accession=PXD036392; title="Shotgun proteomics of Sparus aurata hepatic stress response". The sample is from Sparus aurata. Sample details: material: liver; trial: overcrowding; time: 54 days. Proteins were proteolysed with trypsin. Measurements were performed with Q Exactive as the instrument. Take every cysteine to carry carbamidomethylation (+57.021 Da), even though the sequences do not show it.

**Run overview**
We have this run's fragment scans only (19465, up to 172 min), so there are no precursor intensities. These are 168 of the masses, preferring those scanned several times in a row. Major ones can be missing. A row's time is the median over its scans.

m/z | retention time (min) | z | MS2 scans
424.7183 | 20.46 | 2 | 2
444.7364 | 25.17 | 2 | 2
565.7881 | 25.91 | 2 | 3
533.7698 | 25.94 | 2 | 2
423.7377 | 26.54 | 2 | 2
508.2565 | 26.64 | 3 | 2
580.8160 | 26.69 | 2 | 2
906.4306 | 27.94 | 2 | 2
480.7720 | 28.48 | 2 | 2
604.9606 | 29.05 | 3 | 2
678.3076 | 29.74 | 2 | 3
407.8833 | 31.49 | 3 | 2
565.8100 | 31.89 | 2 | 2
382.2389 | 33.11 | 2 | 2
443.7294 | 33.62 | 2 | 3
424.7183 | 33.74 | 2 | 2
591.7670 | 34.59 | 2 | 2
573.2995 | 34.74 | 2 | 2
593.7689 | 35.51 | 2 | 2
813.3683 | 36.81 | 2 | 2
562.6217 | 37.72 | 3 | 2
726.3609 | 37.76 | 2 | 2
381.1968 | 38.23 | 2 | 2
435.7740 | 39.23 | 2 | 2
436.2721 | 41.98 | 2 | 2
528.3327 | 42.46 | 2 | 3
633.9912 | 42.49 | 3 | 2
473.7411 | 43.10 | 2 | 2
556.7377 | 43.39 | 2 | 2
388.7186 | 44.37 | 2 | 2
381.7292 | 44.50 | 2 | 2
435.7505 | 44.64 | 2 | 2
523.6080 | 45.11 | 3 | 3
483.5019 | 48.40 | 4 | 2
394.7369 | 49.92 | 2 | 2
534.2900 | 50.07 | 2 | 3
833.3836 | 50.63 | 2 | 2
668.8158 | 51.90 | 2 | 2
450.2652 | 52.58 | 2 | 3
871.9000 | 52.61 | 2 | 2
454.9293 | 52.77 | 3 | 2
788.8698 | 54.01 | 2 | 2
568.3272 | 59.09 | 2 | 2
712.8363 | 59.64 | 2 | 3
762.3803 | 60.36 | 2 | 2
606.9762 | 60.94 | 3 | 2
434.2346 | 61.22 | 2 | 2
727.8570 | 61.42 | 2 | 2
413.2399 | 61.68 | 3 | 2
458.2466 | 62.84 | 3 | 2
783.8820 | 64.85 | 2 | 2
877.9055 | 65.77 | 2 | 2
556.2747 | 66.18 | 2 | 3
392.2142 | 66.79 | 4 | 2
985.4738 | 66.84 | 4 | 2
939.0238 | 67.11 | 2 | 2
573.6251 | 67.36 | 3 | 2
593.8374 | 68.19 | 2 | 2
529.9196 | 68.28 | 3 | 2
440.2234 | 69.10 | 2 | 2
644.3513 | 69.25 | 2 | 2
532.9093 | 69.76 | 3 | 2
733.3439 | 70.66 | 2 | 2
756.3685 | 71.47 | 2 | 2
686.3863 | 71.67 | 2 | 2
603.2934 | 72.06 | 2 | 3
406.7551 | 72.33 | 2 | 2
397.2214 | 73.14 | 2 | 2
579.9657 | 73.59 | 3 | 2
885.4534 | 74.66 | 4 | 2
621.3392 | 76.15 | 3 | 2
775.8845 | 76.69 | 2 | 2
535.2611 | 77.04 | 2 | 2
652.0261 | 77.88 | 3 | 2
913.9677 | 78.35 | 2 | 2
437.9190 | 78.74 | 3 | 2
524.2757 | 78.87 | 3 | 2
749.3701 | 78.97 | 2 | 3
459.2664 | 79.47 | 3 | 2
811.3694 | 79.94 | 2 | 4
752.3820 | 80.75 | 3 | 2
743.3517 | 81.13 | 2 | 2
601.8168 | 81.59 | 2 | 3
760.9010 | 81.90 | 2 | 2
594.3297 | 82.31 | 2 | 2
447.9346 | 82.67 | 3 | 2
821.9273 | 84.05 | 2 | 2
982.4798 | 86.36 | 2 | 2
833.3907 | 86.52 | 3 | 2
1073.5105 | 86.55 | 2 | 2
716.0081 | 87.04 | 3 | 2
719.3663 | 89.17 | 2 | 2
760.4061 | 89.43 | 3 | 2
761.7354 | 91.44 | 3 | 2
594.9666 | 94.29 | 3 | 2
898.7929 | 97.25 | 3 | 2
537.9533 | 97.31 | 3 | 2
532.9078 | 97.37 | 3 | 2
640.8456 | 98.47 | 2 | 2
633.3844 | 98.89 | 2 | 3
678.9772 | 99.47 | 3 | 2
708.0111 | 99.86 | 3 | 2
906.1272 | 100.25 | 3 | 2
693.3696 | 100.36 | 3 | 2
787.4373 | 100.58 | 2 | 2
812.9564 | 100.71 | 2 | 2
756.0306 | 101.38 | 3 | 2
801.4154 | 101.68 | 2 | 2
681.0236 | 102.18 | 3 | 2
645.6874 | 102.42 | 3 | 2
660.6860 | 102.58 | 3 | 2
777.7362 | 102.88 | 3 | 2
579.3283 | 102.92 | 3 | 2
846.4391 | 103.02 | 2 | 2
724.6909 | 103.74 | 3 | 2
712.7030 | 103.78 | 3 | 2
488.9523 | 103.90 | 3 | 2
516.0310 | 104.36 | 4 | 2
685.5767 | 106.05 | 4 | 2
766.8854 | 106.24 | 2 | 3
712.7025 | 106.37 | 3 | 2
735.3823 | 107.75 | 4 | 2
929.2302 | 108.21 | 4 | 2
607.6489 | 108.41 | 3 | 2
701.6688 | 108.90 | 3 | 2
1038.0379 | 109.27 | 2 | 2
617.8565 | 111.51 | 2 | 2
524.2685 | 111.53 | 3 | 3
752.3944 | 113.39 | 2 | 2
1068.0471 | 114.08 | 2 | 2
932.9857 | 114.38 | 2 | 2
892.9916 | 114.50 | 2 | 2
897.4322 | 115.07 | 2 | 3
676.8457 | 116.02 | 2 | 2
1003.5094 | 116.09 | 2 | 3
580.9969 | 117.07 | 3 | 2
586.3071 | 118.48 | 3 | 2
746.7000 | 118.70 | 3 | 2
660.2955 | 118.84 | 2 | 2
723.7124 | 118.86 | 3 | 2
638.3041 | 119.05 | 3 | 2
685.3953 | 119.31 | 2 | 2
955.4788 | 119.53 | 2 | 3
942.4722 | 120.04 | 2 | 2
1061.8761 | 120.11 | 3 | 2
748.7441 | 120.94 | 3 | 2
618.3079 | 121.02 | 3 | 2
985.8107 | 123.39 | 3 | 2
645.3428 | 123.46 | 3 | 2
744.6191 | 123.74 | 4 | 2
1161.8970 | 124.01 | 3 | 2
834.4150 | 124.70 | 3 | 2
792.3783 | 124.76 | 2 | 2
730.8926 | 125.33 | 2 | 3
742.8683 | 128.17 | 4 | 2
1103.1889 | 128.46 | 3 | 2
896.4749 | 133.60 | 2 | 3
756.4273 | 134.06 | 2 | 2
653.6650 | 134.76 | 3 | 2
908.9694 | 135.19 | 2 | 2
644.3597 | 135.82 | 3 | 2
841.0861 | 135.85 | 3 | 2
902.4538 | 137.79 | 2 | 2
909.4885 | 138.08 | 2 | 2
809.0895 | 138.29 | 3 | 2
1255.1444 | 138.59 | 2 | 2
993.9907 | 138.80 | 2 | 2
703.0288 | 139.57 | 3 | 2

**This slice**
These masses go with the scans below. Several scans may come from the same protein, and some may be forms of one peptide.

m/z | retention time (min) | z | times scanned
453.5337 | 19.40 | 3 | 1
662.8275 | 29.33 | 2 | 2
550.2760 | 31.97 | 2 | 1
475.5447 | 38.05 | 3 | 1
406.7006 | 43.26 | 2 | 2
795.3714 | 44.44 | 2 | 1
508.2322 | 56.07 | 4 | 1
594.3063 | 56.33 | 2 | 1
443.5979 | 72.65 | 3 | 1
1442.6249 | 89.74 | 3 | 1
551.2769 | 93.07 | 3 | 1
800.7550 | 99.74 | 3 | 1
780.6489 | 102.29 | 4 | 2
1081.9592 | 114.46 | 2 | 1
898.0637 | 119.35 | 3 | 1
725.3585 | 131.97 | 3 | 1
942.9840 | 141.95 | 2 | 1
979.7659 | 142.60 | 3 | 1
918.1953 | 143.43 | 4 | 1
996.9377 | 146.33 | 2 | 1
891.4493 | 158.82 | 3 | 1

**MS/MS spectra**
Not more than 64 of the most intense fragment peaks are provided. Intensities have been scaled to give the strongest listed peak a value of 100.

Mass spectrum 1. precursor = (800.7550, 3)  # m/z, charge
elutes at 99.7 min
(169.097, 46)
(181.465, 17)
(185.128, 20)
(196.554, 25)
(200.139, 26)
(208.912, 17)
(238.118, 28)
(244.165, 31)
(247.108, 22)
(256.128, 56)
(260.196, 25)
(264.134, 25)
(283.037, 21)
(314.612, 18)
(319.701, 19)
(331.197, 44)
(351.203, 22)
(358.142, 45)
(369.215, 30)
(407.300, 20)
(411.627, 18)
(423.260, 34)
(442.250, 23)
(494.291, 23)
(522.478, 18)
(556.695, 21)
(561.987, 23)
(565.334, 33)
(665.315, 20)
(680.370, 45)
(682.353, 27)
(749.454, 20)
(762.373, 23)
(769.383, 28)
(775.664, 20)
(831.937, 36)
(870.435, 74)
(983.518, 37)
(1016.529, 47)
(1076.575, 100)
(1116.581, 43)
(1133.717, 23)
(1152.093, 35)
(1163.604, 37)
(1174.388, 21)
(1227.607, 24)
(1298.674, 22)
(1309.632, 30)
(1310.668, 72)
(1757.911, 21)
Assignment: PASILQEREEQNQQAIAAYLK
Confidence in the match: 0.99
From: Eukaryotic translation initiation factor 3 subunit A (EIF3A, A0A671XTV4)
Identified fragments: 169.097 b2, 238.118 b3-H2O, 256.128 b3, 260.196 y2, 331.197 y6-NH3^2, 351.203 b4-H2O, 369.215 b4, 423.260 y3, 494.291 y4, 565.334 y5, 749.454 y7, 762.373 b13^2, 1016.529 y17^2, 1116.581 y19^2, 1152.093 y20^2

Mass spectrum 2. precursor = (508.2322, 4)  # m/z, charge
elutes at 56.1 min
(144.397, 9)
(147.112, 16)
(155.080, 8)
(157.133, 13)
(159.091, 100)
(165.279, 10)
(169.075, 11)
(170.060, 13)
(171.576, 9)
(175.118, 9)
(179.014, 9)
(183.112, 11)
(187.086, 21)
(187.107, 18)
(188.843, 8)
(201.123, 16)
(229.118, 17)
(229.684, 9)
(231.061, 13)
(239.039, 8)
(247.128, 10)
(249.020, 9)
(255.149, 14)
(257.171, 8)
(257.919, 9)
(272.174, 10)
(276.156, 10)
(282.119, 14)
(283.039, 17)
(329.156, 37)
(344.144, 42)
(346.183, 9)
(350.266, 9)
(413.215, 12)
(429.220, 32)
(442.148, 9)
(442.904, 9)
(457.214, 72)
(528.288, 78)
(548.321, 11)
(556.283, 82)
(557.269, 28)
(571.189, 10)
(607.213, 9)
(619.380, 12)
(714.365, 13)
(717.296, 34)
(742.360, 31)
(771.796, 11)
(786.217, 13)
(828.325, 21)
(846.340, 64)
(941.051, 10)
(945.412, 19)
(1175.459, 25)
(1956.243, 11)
Assignment: GRDQVWLDDVECSGHEK
Confidence in the match: 0.99
From: Soluble scavenger receptor cysteine-rich domain-containing protein SSC5D (LOC115573554, A0A671VY82)
Identified fragments: 147.112 y1, 159.091 imm(W), 201.123 int. LD-CO, 229.118 int. LD, 231.061 int. DD, 276.156 y2, 282.119 int. SGH, 329.156 b3, 344.144 int. LDD, 413.215 y3, 429.220 a4, 442.148 int. CSGH, 457.214 b4, 528.288 a5, 556.283 b5, 557.269 y5, 714.365 a6, 717.296 y6, 742.360 b6, 828.325 y7-H2O, 846.340 y7, 945.412 y8, 1175.459 y10

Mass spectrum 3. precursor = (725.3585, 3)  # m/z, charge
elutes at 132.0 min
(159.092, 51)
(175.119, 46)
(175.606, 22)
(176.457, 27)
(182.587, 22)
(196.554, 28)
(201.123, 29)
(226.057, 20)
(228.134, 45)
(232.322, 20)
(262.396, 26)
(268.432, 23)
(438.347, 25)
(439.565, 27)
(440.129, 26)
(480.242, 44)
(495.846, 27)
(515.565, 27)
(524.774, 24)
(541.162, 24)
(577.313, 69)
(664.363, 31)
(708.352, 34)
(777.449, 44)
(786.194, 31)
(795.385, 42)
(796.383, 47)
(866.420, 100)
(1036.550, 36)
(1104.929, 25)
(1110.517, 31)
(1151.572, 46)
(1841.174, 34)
Assignment: YGVQVTDSPYVVASMGIMTR
Confidence in the match: 0.90
From: a variant or close relative of phosphoenolpyruvate carboxykinase (GTP) (LOC115570473, A0A671VLK4)
Identified fragments: 175.119 y1, 577.313 y5, 708.352 y6, 795.385 y7, 866.420 y8, 1110.517 b10

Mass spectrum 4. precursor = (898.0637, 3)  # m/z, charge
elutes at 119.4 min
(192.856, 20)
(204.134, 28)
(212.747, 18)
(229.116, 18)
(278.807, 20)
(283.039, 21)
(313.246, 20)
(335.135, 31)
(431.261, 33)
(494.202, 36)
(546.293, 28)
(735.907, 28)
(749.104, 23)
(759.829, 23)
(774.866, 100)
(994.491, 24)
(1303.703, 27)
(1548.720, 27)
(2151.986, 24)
Assignment: NGYGFVEFDDPRDADDAVYDLNGK
Confidence in the match: 0.90
From: RRM domain-containing protein (A0A671Z320)
Identified fragments: 204.134 y2, 229.116 int. VE, 335.135 b3, 431.261 y4, 546.293 y5, 774.866 y14^2, 994.491 y9, 1548.720 y14

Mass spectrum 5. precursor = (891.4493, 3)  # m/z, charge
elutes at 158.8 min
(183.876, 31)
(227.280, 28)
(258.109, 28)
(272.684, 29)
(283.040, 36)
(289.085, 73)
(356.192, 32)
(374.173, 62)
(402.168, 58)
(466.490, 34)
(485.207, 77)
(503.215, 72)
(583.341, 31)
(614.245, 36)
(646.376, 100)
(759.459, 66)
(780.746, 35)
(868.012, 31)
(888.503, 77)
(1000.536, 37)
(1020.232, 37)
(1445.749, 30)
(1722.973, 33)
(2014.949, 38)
Assignment: [Acetyl]-MDLTEQINQLEADLQELGSLLEK
Confidence in the match: 0.90
From: Calcyclin-binding protein (CACYBP, A0A671X0G5)
Identified fragments: 258.109 int. EQ, 289.085 b2, 356.192 int. QIN, 374.173 a3, 402.168 b3, 485.207 b4-H2O, 503.215 b4, 614.245 b5-H2O, 646.376 y6, 759.459 y7, 888.503 y8

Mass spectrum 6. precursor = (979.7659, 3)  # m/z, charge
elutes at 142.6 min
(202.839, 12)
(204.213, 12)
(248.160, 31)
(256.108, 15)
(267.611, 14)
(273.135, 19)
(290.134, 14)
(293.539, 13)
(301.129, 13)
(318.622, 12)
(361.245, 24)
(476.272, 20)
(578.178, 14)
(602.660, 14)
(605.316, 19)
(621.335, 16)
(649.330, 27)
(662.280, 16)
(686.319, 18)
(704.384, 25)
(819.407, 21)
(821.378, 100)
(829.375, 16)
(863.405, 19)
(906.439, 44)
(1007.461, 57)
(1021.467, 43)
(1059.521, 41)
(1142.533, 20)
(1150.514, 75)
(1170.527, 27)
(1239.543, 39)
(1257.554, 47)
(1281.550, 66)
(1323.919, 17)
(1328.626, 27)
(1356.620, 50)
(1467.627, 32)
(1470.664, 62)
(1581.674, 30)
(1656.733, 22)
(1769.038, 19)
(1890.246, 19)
Assignment: RDTYLGDWYSVNWMEDSDVEDLTK
Confidence in the match: 0.99
From: Legumain (LGMN, A0A671XDK9)
Identified fragments: 248.160 y2, 273.135 int. NW-CO, 301.129 int. NW, 361.245 y3, 476.272 y4, 605.316 y5, 621.335 a5, 649.330 b5, 704.384 y6, 819.407 y7, 821.378 b7, 906.439 y8, 1007.461 b8, 1021.467 y9, 1142.533 a9, 1150.514 y10, 1170.527 b9, 1239.543 b10-H2O, 1257.554 b10, 1281.550 y11, 1328.626 a11, 1356.620 b11, 1467.627 y12, 1470.664 b12, 1581.674 y13, 1656.733 b13

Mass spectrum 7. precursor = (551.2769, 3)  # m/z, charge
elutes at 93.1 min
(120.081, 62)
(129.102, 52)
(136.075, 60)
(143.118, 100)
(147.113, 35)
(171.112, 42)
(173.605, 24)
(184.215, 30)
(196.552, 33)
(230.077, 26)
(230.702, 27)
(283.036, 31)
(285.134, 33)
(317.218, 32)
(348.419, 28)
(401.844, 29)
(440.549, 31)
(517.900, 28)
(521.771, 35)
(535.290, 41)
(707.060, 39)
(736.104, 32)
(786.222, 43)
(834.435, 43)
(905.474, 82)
Assignment: VAEYFHAGLESMGLK
Confidence in the match: 0.99
From: Alanine--glyoxylate aminotransferase (AGXT, A0A671VS72)
Identified fragments: 120.081 imm(F), 129.102 y1-H2O, 136.075 imm(Y), 143.118 a2, 147.113 y1, 171.112 b2, 285.134 int. FH, 317.218 y3, 521.771 y10^2, 535.290 y5, 834.435 y8, 905.474 y9

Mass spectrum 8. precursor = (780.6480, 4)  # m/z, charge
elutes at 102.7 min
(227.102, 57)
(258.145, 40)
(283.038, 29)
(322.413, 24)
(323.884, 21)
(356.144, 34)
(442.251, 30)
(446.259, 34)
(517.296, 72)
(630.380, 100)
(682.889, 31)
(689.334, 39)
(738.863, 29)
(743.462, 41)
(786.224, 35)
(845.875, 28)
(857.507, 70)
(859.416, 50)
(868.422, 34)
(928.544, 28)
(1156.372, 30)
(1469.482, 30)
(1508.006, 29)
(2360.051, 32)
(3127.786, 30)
Assignment: GAVDECKPANVHVVTGTPEETANILAGLEK
Confidence in the match: 0.90
From: phosphoenolpyruvate carboxykinase (GTP) (LOC115570473, A0A671VLK4)
Identified fragments: 227.102 int. PE, 258.145 y2-H2O, 356.144 int. PEE, 446.259 y4, 517.296 y5, 630.380 y6, 689.334 b13^2, 738.863 b14^2, 743.462 y7, 857.507 y8, 859.416 b17-H2O^2, 868.422 b17^2, 928.544 y9

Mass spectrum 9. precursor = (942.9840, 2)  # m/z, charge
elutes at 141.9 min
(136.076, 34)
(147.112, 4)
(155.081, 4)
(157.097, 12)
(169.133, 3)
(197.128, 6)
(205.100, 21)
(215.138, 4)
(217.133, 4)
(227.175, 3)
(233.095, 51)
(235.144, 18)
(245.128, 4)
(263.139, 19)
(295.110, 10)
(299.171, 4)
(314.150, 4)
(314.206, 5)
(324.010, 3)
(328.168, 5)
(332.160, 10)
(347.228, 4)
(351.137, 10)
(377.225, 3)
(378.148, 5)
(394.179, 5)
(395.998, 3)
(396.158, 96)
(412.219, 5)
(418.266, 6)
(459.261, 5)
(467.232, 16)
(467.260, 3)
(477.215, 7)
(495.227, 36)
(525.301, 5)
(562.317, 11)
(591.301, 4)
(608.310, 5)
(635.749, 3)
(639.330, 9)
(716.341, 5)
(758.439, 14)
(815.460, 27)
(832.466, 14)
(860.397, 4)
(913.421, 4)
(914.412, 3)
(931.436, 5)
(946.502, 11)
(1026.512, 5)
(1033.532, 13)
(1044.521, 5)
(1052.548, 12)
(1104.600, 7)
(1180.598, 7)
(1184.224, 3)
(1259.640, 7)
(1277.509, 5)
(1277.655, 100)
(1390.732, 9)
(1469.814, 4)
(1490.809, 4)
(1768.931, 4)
Assignment: TMYVIPFSMGPVGSALSK
Confidence in the match: 0.99
From: phosphoenolpyruvate carboxykinase (GTP) (LOC115570473, A0A671VLK4)
Identified fragments: 136.076 imm(Y), 147.112 y1, 155.081 int. GP, 157.097 int. VG, 169.133 int. PV-CO, 197.128 int. PV, 205.100 a2, 217.133 int. PF-CO, 233.095 b2, 235.144 int. YV-CO, 245.128 int. PF, 263.139 int. YV, 295.110 int. MY, 314.150 int. PFS-H2O, 332.160 int. PFS, 347.228 y3, 378.148 b3-H2O, 394.179 int. MYV, 396.158 b3, 412.219 int. PVGSA, 418.266 y4, 467.232 a4, 477.215 b4-H2O, 495.227 b4, 525.301 int. PVGSAL, 562.317 y6, 608.310 b5, 639.330 y13^2, 758.439 y8, 815.460 y9, 946.502 y10, 1033.532 y11, 1180.598 y12, 1259.640 y13-H2O, 1277.655 y13, 1390.732 y14

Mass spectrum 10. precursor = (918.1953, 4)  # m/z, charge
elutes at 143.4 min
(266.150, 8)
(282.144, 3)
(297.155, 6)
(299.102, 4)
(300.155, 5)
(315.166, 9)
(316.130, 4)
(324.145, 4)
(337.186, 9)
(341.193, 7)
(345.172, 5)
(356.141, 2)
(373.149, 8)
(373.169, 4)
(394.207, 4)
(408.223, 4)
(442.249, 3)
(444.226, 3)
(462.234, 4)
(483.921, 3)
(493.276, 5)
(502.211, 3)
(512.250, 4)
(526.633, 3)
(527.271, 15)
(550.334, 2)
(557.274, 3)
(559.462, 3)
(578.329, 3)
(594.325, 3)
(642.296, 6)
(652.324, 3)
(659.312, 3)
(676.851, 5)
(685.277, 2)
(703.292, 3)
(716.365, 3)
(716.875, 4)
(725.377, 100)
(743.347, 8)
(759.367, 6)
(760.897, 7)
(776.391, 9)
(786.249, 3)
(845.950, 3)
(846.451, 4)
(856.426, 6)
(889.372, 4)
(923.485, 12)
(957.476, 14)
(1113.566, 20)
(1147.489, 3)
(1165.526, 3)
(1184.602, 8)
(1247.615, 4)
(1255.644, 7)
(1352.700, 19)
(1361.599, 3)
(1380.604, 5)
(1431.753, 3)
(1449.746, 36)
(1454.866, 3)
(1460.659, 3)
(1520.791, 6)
Assignment: NTVFTNVGETSDGGVWWEGLAPPAAGVTLTDWHGK
Confidence in the match: 0.90
From: phosphoenolpyruvate carboxykinase (GTP) (LOC115570473, A0A671VLK4)
Identified fragments: 266.150 int. APP, 282.144 int. EGL-H2O, 297.155 b3-H2O, 300.155 int. EGL, 315.166 b3, 316.130 int. WE, 324.145 int. WH, 337.186 int. APPA, 341.193 y3, 345.172 int. WW-CO, 373.149 int. WEG, 373.169 int. WW, 394.207 int. PPAAG, 444.226 b4-H2O, 462.234 b4, 483.921 y14^3, 493.276 int. PPAAGV, 502.211 int. WWE, 527.271 y4, 642.296 y5, 659.312 b6-H2O, 676.851 y13^2, 716.365 y14-H2O^2, 725.377 y14^2, 743.347 y6, 759.367 b7-NH3, 760.897 y15^2, 776.391 b7, 845.950 y17^2, 846.451 y17^2+i, 856.426 y7, 957.476 y8, 1113.566 y10, 1184.602 y11, 1255.644 y12, 1352.700 y13, 1361.599 b14-H2O, 1449.746 y14, 1460.659 b15-H2O, 1520.791 y15

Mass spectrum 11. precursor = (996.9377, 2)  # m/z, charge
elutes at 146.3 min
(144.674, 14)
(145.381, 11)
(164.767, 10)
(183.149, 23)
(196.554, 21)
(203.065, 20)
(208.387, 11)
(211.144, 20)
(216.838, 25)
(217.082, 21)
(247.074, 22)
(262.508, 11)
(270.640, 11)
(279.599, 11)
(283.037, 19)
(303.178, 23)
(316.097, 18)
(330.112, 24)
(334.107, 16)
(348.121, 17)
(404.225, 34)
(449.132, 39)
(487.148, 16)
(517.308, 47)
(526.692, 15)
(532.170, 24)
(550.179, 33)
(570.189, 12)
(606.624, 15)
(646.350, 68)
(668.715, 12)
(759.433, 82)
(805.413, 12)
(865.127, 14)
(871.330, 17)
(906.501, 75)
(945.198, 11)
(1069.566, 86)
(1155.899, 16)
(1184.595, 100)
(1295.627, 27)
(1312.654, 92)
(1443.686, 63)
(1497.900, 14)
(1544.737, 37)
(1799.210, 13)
Assignment: SDMDTMQDYFLELTGAR
Confidence in the match: 0.99
From: Glutaredoxin (thioltransferase) (GLRX, A0A671U4I7)
Identified fragments: 203.065 b2, 217.082 int. DT, 247.074 int. DM, 303.178 y3, 316.097 b3-H2O, 330.112 int. MDT-H2O, 334.107 b3, 348.121 int. MDT, 404.225 y4, 449.132 b4, 517.308 y5, 532.170 b5-H2O, 550.179 b5, 646.350 y6, 759.433 y7, 906.501 y8, 1069.566 y9, 1184.595 y10, 1295.627 y11-NH3, 1312.654 y11, 1443.686 y12, 1544.737 y13

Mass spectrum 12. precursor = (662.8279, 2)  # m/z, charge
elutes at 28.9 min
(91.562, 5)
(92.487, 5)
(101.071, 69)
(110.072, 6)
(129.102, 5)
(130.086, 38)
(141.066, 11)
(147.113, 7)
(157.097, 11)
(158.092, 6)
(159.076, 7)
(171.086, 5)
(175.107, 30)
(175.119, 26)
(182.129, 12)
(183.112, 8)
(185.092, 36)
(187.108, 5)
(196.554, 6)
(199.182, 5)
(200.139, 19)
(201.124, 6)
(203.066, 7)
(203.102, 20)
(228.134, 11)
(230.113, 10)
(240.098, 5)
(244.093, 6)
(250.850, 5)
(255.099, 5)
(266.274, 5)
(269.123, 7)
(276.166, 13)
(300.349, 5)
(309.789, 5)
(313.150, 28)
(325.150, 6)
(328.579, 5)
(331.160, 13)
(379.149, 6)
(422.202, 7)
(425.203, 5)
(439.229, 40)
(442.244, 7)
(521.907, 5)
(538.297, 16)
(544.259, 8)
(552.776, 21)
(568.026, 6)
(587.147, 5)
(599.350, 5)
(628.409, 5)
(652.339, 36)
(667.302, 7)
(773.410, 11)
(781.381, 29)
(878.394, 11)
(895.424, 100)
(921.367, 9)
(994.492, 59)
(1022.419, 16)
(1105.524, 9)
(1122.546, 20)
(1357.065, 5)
Assignment: TTQVNENVYTR
Confidence in the match: 0.99
From: Soluble scavenger receptor cysteine-rich domain-containing protein SSC5D (LOC115573554, A0A671VY82)
Identified fragments: 101.071 imm(Q), 158.092 y1-NH3, 175.107 a2, 175.119 y1, 185.092 b2-H2O, 200.139 int. QV-CO, 203.102 b2, 228.134 int. QV, 230.113 int. TQ, 244.093 int. NE, 276.166 y2, 313.150 b3-H2O, 331.160 b3, 422.202 y3-NH3, 439.229 y3, 538.297 y4, 552.776 y9-H2O^2, 652.339 y5, 781.381 y6, 878.394 y7-NH3, 895.424 y7, 994.492 y8, 1105.524 y9-NH3, 1122.546 y9

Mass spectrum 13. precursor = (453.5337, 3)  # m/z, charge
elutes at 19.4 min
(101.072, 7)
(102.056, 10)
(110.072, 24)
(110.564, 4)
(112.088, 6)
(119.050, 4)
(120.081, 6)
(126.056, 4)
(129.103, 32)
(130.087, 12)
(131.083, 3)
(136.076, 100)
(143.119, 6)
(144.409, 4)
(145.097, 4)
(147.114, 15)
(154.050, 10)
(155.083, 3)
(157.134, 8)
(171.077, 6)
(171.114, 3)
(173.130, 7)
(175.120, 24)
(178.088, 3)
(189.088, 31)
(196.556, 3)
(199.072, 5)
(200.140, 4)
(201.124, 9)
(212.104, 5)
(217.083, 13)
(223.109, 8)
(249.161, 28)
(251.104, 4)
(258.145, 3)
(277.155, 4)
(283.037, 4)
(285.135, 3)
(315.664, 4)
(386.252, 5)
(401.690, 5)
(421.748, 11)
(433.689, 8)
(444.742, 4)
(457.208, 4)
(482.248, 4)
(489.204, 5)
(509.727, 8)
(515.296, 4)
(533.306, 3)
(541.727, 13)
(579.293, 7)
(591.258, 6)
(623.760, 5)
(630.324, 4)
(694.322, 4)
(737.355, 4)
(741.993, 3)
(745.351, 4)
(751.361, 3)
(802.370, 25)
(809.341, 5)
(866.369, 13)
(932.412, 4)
Assignment: IYSEGDDEM[Oxidation]KR
Confidence in the match: 0.99
From: Calcyclin-binding protein (CACYBP, A0A671X0G5)
Identified fragments: 102.056 imm(E), 112.088 imm(R-NH3), 136.076 imm(Y), 175.120 y1, 249.161 a2, 277.155 b2, 386.252 y3-CH4SO, 401.690 y7-CH4SO^2, 433.689 y7^2, 489.204 y8-H2O^2, 509.727 y9-CH4SO^2, 515.296 y4-CH4SO, 541.727 y9^2, 579.293 y4, 630.324 y5-CH4SO, 694.322 y5, 745.351 y6-CH4SO, 802.370 y7-CH4SO, 809.341 y6, 866.369 y7

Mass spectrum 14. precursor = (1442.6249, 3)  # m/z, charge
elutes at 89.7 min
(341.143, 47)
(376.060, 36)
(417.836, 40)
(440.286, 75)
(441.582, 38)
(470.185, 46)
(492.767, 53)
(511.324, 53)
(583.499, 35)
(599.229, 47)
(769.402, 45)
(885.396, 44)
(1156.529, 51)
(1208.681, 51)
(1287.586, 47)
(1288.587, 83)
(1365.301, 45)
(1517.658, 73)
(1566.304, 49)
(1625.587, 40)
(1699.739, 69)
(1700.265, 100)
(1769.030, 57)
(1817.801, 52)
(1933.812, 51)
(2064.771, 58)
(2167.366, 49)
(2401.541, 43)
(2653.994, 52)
Assignment: EAEPNEEEPGGGDRGPEVQATTEETAQETMEEEEEAPVPK
Confidence in the match: 0.60
From: G1 to S phase transition 1, like (gspt1l, A0A671V5N6), if the peptide is right
Identified fragments: 341.143 int. EPN, 440.286 y4, 470.185 int. EPNE, 511.324 y5, 599.229 int. PNEEE, 769.402 y7, 1156.529 y10, 1287.586 y11, 1288.587 y23^2, 1517.658 y13, 1699.739 y32^2, 1817.801 y16

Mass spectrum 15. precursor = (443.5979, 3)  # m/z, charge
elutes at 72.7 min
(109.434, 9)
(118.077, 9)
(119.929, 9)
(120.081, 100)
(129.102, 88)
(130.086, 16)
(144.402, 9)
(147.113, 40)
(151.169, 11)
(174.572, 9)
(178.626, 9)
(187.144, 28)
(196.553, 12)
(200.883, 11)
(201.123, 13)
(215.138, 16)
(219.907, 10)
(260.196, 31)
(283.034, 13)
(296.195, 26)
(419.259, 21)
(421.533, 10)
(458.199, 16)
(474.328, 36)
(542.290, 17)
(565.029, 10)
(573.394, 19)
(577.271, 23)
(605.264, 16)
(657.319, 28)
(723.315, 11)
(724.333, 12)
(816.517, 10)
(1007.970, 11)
Assignment: ANKLDDVVTIIK
Confidence in the match: 0.99
From: type I protein arginine methyltransferase (PRMT1, A0A671YIK0)
Identified fragments: 129.102 y1-H2O, 130.086 y1-NH3, 147.113 y1, 187.144 y3^2, 260.196 y2, 474.328 y4, 542.290 b5, 573.394 y5, 657.319 b6

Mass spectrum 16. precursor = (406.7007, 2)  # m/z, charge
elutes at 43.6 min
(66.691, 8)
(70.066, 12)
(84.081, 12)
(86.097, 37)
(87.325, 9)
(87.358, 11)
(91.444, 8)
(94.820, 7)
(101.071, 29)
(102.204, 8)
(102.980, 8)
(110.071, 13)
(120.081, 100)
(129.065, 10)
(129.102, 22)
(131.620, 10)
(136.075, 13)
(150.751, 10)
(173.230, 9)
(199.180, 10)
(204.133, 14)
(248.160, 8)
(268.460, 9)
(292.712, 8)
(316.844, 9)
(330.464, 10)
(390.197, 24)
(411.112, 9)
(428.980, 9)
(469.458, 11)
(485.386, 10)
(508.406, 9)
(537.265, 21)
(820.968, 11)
Assignment: GAFFGEGK
Confidence in the match: 0.99
From: Soluble scavenger receptor cysteine-rich domain-containing protein SSC5D (LOC115573554, A0A671VY82)
Identified fragments: 84.081 imm(K-NH3), 101.071 a2, 120.081 imm(F), 129.065 b2, 129.102 y1-H2O, 204.133 y2, 390.197 y4, 537.265 y5

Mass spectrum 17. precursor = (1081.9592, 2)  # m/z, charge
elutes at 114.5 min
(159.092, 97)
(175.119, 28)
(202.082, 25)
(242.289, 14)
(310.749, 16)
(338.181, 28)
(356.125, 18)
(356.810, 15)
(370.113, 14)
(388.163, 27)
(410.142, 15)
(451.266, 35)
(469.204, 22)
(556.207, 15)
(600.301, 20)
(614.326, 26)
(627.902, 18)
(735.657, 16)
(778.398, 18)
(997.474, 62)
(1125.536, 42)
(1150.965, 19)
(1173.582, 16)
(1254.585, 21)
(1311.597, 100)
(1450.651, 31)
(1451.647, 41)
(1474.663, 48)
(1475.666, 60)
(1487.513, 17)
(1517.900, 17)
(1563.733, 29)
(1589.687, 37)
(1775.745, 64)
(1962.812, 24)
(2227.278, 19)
Assignment: NSWGEDYGEQGYYYLYR
Confidence in the match: 0.99
From: Cathepsin F (ctsf, A0A671YBA4)
Identified fragments: 159.092 imm(W), 175.119 y1, 202.082 b2, 338.181 y2, 388.163 b3, 451.266 y3, 556.207 b5-H2O, 614.326 y4, 997.474 y7, 1125.536 y8, 1254.585 y9, 1311.597 y10, 1474.663 y11, 1475.666 y11+i, 1589.687 y12, 1775.745 y14

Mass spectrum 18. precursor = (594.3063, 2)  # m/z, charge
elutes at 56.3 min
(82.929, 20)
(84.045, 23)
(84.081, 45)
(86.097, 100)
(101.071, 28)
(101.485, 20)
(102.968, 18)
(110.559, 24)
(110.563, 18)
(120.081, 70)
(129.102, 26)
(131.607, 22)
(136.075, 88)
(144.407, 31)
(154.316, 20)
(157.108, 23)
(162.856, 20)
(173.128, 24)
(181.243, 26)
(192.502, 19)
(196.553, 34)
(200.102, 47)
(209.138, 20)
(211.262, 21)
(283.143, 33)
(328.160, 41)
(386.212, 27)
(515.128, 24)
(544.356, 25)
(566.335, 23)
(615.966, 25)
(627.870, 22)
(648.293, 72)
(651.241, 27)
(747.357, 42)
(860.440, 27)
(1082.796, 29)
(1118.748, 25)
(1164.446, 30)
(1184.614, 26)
Assignment: AQQLVMMPNR
Confidence in the match: 0.99
From: G1 to S phase transition 1, like (gspt1l, A0A671V5N6)
Identified fragments: 84.045 imm(Q-NH3), 86.097 imm(L/I), 101.071 imm(Q), 157.108 y1-H2O, 200.102 b2, 328.160 b3, 386.212 y3, 648.293 y5, 747.357 y6, 860.440 y7

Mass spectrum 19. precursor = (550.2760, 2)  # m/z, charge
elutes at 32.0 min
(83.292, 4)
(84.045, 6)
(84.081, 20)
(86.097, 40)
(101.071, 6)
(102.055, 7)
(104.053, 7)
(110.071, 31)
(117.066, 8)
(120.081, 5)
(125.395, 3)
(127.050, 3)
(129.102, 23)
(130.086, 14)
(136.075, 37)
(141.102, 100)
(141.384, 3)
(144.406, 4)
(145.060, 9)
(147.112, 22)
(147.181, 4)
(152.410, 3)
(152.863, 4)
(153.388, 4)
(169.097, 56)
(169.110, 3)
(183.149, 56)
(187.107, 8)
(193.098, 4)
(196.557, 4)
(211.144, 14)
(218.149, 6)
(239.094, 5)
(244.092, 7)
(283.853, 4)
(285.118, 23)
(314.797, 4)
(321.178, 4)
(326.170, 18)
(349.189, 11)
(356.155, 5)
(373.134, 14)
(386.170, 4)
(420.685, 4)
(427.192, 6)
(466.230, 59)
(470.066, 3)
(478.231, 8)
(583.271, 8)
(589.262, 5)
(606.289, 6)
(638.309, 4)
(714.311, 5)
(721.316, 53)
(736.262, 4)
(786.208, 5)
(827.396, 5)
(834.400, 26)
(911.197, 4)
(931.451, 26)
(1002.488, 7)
Assignment: PAPIDQEMAK
Confidence in the match: 0.99
From: Serine--tRNA ligase, cytoplasmic (SARS1, A0A671UBC4)
Identified fragments: 84.045 imm(E-H2O), 84.081 imm(K-NH3), 86.097 imm(L/I), 101.071 imm(Q), 102.055 imm(E), 104.053 imm(M), 129.102 y1-H2O, 130.086 y1-NH3, 141.102 a2, 147.112 y1, 169.097 b2, 183.149 int. PI-CO, 211.144 int. PI, 218.149 y2, 244.092 int. DQ, 326.170 int. PID, 349.189 y3, 373.134 int. DQE, 466.230 y8^2, 478.231 y4, 583.271 int. PIDQE, 589.262 y5-NH3, 606.289 y5, 714.311 int. PIDQEM, 721.316 y6, 834.400 y7, 931.451 y8, 1002.488 y9

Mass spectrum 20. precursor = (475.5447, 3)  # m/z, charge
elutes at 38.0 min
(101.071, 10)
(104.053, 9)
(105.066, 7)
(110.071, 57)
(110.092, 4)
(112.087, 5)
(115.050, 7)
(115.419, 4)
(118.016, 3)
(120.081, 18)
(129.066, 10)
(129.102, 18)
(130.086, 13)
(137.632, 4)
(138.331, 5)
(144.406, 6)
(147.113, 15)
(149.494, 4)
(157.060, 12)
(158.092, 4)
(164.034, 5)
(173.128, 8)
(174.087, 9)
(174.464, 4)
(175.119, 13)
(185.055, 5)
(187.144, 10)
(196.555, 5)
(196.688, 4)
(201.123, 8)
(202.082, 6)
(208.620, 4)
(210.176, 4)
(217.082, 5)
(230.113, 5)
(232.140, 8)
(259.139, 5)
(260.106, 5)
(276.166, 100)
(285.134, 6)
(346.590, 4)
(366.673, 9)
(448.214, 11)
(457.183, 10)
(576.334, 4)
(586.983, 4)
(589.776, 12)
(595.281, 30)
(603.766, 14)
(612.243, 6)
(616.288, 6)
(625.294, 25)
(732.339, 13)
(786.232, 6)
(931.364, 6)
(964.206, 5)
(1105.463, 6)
Assignment: NSQESFHFGDTR
Confidence in the match: 0.99
From: a variant or close relative of Soluble scavenger receptor cysteine-rich domain-containing protein SSC5D (LOC115573554, A0A671VY82)
Identified fragments: 101.071 imm(Q), 110.071 imm(H), 112.087 imm(R-NH3), 120.081 imm(F), 158.092 y1-NH3, 174.087 a2, 175.119 y1, 185.055 b2-NH3, 202.082 b2, 217.082 int. ES, 259.139 y2-NH3, 276.166 y2, 285.134 int. FH, 366.673 y6^2, 448.214 y4, 457.183 int. HFGD, 595.281 y5, 603.766 y10-NH3^2, 732.339 y6

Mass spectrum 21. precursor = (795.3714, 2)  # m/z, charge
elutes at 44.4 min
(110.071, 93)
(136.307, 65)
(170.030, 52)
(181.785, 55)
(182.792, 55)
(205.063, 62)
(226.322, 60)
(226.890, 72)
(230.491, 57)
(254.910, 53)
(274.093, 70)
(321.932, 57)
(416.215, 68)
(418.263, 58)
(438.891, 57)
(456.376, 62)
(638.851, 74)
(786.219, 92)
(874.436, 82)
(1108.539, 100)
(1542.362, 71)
Assignment: NTHESFHFGDTGLK
Confidence in the match: 0.60
From: Soluble scavenger receptor cysteine-rich domain-containing protein SSC5D (LOC115573554, A0A671VY82), if the peptide is right
Identified fragments: 110.071 imm(H), 418.263 y4, 874.436 y8, 1108.539 y10

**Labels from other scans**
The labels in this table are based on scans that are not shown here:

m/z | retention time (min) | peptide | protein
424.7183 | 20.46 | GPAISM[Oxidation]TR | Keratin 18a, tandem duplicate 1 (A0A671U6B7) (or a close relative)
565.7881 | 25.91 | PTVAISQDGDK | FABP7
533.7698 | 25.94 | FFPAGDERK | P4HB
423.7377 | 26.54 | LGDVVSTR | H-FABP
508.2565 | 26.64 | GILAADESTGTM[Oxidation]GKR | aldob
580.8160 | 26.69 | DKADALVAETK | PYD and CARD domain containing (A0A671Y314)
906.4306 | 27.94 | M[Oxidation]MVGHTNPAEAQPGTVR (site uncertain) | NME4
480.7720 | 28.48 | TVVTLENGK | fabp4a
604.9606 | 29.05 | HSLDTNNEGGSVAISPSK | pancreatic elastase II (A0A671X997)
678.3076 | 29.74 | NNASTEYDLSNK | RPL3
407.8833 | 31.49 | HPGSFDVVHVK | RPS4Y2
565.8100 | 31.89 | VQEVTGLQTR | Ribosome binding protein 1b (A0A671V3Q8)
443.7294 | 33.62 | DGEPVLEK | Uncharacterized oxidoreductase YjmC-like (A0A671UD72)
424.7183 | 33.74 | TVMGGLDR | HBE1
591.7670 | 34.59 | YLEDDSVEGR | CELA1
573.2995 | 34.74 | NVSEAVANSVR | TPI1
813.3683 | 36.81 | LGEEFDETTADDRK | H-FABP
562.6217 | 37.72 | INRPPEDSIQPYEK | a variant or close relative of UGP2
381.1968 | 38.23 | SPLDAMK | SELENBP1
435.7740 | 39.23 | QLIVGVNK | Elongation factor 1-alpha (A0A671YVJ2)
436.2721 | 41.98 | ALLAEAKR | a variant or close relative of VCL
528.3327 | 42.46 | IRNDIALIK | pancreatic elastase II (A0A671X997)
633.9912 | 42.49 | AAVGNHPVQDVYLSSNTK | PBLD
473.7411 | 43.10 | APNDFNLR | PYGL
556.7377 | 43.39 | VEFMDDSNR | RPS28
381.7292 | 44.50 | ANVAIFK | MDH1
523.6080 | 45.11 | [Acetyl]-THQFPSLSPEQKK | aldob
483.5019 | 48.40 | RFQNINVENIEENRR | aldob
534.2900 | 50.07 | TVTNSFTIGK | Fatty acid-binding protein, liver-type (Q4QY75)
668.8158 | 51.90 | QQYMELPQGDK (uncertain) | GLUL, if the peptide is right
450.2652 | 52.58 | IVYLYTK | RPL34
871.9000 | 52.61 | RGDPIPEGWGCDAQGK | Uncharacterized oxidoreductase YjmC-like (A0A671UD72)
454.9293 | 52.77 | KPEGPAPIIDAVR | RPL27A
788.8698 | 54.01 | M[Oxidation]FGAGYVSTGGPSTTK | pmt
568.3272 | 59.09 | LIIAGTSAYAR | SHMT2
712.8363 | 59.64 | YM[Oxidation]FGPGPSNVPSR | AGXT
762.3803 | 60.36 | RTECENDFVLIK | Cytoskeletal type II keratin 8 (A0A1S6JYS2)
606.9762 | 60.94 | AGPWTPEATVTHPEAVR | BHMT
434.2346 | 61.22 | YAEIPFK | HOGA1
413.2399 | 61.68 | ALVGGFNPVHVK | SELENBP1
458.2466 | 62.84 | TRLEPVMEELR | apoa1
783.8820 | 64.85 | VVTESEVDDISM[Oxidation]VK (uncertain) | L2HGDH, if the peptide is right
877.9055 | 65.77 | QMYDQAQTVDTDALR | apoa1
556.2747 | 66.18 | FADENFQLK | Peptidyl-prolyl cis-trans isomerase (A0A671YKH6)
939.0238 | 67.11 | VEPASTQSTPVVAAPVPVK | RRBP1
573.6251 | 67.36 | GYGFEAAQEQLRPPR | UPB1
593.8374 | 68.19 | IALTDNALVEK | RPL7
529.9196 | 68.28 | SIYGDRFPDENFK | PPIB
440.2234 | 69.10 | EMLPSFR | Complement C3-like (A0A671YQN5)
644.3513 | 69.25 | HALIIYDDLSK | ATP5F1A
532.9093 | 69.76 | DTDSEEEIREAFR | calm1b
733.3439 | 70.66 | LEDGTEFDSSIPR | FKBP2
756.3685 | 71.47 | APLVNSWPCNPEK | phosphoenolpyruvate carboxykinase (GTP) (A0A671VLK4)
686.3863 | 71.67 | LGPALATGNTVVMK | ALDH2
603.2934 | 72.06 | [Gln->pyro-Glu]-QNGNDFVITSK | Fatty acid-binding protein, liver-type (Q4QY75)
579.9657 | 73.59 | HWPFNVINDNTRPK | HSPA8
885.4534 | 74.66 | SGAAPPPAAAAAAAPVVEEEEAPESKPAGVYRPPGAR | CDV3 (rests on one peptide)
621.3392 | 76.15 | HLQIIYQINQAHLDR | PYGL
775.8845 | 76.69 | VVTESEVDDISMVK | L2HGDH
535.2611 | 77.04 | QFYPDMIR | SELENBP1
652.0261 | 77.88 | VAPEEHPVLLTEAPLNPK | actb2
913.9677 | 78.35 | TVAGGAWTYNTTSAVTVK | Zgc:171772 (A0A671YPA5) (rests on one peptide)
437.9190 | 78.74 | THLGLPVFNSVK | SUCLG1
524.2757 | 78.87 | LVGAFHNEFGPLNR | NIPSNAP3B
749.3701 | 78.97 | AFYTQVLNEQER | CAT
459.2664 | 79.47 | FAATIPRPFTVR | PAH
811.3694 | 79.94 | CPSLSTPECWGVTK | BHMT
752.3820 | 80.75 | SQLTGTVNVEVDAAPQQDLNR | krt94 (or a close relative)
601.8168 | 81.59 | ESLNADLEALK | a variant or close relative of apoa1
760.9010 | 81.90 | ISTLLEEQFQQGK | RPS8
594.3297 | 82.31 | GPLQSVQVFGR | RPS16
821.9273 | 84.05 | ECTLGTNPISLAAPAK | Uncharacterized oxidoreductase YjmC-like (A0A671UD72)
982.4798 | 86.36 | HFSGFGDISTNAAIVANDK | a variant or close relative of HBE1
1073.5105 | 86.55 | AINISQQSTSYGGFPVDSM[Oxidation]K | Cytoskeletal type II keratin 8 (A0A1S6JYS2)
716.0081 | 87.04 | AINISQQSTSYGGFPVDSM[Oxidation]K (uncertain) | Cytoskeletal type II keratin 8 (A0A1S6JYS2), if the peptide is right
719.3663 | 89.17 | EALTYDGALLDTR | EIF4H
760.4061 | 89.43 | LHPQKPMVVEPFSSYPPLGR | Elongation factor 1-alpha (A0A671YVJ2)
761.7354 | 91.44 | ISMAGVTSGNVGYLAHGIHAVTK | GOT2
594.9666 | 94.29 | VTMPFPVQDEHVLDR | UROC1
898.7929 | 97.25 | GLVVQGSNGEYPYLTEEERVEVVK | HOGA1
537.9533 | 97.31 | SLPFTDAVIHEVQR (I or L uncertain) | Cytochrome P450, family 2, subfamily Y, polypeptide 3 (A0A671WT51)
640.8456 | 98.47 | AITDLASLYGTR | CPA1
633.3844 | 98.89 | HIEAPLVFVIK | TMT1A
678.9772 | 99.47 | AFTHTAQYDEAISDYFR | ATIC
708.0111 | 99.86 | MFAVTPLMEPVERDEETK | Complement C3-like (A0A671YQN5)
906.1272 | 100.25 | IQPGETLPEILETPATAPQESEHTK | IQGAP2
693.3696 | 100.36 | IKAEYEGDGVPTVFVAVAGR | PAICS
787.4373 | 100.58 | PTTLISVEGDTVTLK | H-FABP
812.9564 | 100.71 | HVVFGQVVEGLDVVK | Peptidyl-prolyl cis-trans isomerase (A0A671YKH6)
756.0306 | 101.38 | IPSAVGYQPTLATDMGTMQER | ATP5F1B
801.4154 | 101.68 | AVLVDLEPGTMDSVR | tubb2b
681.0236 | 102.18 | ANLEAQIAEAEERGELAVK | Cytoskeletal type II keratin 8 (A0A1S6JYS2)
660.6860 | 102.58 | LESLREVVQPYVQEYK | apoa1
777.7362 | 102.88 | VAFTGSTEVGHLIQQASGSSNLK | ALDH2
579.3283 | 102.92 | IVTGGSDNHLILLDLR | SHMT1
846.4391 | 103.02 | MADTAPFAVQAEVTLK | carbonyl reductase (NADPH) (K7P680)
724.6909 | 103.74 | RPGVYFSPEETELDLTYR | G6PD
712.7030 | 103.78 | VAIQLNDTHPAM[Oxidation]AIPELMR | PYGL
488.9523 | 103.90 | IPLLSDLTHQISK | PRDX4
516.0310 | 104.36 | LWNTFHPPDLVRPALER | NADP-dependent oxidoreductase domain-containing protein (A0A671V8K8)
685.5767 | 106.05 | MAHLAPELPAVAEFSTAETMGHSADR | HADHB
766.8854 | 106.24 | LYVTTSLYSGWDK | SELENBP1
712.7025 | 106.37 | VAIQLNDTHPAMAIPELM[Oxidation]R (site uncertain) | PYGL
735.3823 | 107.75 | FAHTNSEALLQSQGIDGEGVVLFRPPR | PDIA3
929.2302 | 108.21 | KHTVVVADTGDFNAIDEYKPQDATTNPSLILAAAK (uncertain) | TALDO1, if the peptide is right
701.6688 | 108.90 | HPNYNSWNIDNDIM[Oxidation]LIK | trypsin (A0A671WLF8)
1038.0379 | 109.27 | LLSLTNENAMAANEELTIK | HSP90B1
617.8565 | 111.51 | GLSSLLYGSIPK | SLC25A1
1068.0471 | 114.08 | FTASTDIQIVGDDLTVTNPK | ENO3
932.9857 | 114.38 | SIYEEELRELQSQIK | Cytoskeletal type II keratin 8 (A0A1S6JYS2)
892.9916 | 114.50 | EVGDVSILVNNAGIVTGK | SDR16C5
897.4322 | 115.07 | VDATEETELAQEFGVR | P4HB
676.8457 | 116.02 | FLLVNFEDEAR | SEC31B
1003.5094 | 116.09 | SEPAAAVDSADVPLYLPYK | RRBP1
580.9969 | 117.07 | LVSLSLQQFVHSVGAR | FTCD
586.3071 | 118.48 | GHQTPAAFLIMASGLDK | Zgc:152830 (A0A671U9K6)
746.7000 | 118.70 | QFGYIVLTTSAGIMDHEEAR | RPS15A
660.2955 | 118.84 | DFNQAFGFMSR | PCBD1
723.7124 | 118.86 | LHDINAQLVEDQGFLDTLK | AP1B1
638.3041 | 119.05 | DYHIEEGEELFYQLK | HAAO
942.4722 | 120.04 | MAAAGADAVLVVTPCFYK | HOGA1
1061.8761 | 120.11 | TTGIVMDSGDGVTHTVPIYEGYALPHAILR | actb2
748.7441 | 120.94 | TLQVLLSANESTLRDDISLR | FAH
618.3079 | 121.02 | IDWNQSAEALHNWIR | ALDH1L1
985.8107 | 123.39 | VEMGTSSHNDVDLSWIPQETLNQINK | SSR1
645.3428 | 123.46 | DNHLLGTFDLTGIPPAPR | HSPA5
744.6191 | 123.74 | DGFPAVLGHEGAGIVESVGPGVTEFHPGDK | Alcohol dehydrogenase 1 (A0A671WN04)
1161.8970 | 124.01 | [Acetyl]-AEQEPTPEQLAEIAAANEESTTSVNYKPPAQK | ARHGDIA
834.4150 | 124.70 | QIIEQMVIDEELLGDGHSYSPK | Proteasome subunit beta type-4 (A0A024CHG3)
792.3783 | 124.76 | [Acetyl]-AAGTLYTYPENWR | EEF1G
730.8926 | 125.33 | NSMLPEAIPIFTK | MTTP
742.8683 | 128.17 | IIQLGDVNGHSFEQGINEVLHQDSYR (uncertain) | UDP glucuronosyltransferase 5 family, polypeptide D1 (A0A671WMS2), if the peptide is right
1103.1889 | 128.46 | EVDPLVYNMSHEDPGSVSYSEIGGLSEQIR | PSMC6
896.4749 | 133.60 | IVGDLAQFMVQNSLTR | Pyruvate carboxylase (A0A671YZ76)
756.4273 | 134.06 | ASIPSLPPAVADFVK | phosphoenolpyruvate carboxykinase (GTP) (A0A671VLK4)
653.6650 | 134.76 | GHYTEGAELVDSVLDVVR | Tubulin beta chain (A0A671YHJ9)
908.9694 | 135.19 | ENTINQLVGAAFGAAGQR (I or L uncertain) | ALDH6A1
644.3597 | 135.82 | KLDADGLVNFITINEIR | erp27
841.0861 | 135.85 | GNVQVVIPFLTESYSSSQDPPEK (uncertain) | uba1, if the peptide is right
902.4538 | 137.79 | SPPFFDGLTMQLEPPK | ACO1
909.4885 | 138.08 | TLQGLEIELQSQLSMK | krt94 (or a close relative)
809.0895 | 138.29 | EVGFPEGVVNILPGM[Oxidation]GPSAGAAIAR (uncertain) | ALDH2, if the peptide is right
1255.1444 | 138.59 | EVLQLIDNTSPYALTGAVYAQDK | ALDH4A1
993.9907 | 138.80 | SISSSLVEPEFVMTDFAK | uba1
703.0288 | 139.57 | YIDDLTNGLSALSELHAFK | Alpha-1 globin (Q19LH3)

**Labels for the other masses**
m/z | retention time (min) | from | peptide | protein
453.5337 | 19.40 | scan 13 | IYSEGDDEM[Oxidation]KR | CACYBP
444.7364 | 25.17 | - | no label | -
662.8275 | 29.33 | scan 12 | TTQVNENVYTR | Soluble scavenger receptor cysteine-rich domain-containing protein SSC5D (A0A671VY82)
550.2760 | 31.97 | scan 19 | PAPIDQEMAK | SARS1
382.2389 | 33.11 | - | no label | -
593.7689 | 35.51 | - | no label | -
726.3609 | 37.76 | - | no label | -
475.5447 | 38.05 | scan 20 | NSQESFHFGDTR | a variant or close relative of Soluble scavenger receptor cysteine-rich domain-containing protein SSC5D (A0A671VY82)
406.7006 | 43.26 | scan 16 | GAFFGEGK | Soluble scavenger receptor cysteine-rich domain-containing protein SSC5D (A0A671VY82)
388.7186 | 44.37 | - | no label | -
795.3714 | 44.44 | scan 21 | NTHESFHFGDTGLK (uncertain) | Soluble scavenger receptor cysteine-rich domain-containing protein SSC5D (A0A671VY82), if the peptide is right
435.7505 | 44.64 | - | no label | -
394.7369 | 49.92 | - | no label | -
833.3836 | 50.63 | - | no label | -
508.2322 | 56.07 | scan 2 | GRDQVWLDDVECSGHEK | Soluble scavenger receptor cysteine-rich domain-containing protein SSC5D (A0A671VY82)
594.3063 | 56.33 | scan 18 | AQQLVMMPNR | gspt1l
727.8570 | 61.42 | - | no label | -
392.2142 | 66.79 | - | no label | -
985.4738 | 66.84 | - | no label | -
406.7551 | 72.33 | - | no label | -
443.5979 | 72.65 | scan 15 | ANKLDDVVTIIK | PRMT1
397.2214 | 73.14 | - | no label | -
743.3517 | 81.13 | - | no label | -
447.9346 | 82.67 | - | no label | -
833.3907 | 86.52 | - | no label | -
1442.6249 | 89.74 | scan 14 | EAEPNEEEPGGGDRGPEVQATTEETAQETMEEEEEAPVPK (uncertain) | gspt1l, if the peptide is right
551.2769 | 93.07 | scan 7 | VAEYFHAGLESMGLK | AGXT
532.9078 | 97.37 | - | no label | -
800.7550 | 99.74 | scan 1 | PASILQEREEQNQQAIAAYLK | EIF3A
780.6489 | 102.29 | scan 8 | GAVDECKPANVHVVTGTPEETANILAGLEK | phosphoenolpyruvate carboxykinase (GTP) (A0A671VLK4)
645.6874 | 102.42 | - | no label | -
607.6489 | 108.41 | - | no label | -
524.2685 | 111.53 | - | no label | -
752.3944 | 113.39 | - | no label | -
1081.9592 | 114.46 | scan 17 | NSWGEDYGEQGYYYLYR | ctsf
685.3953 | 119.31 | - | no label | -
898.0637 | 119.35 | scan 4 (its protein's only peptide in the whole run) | NGYGFVEFDDPRDADDAVYDLNGK | RRM domain-containing protein (A0A671Z320) (rests on one peptide)
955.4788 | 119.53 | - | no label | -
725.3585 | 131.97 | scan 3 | YGVQVTDSPYVVASMGIMTR | a variant or close relative of phosphoenolpyruvate carboxykinase (GTP) (A0A671VLK4)
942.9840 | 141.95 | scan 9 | TMYVIPFSMGPVGSALSK | phosphoenolpyruvate carboxykinase (GTP) (A0A671VLK4)
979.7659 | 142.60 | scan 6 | RDTYLGDWYSVNWMEDSDVEDLTK | LGMN
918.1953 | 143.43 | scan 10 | NTVFTNVGETSDGGVWWEGLAPPAAGVTLTDWHGK | phosphoenolpyruvate carboxykinase (GTP) (A0A671VLK4)
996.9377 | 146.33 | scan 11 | SDMDTMQDYFLELTGAR | GLRX
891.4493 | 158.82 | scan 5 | [Acetyl]-MDLTEQINQLEADLQELGSLLEK | CACYBP

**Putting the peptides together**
- Scans 2, 12, 16 and 20: 4 peptides of Soluble scavenger receptor cysteine-rich domain-containing protein SSC5D (LOC115573554, A0A671VY82) or of its close relatives. Scan 21 may belong here too.
- Scans 3, 8, 9 and 10: 4 peptides of phosphoenolpyruvate carboxykinase (GTP) (LOC115570473, A0A671VLK4) or of its close relatives.
- Scans 5 and 13: 2 peptides of Calcyclin-binding protein (CACYBP, A0A671X0G5). These scans cover residues 1-23 and 195-205 of its 227 residues.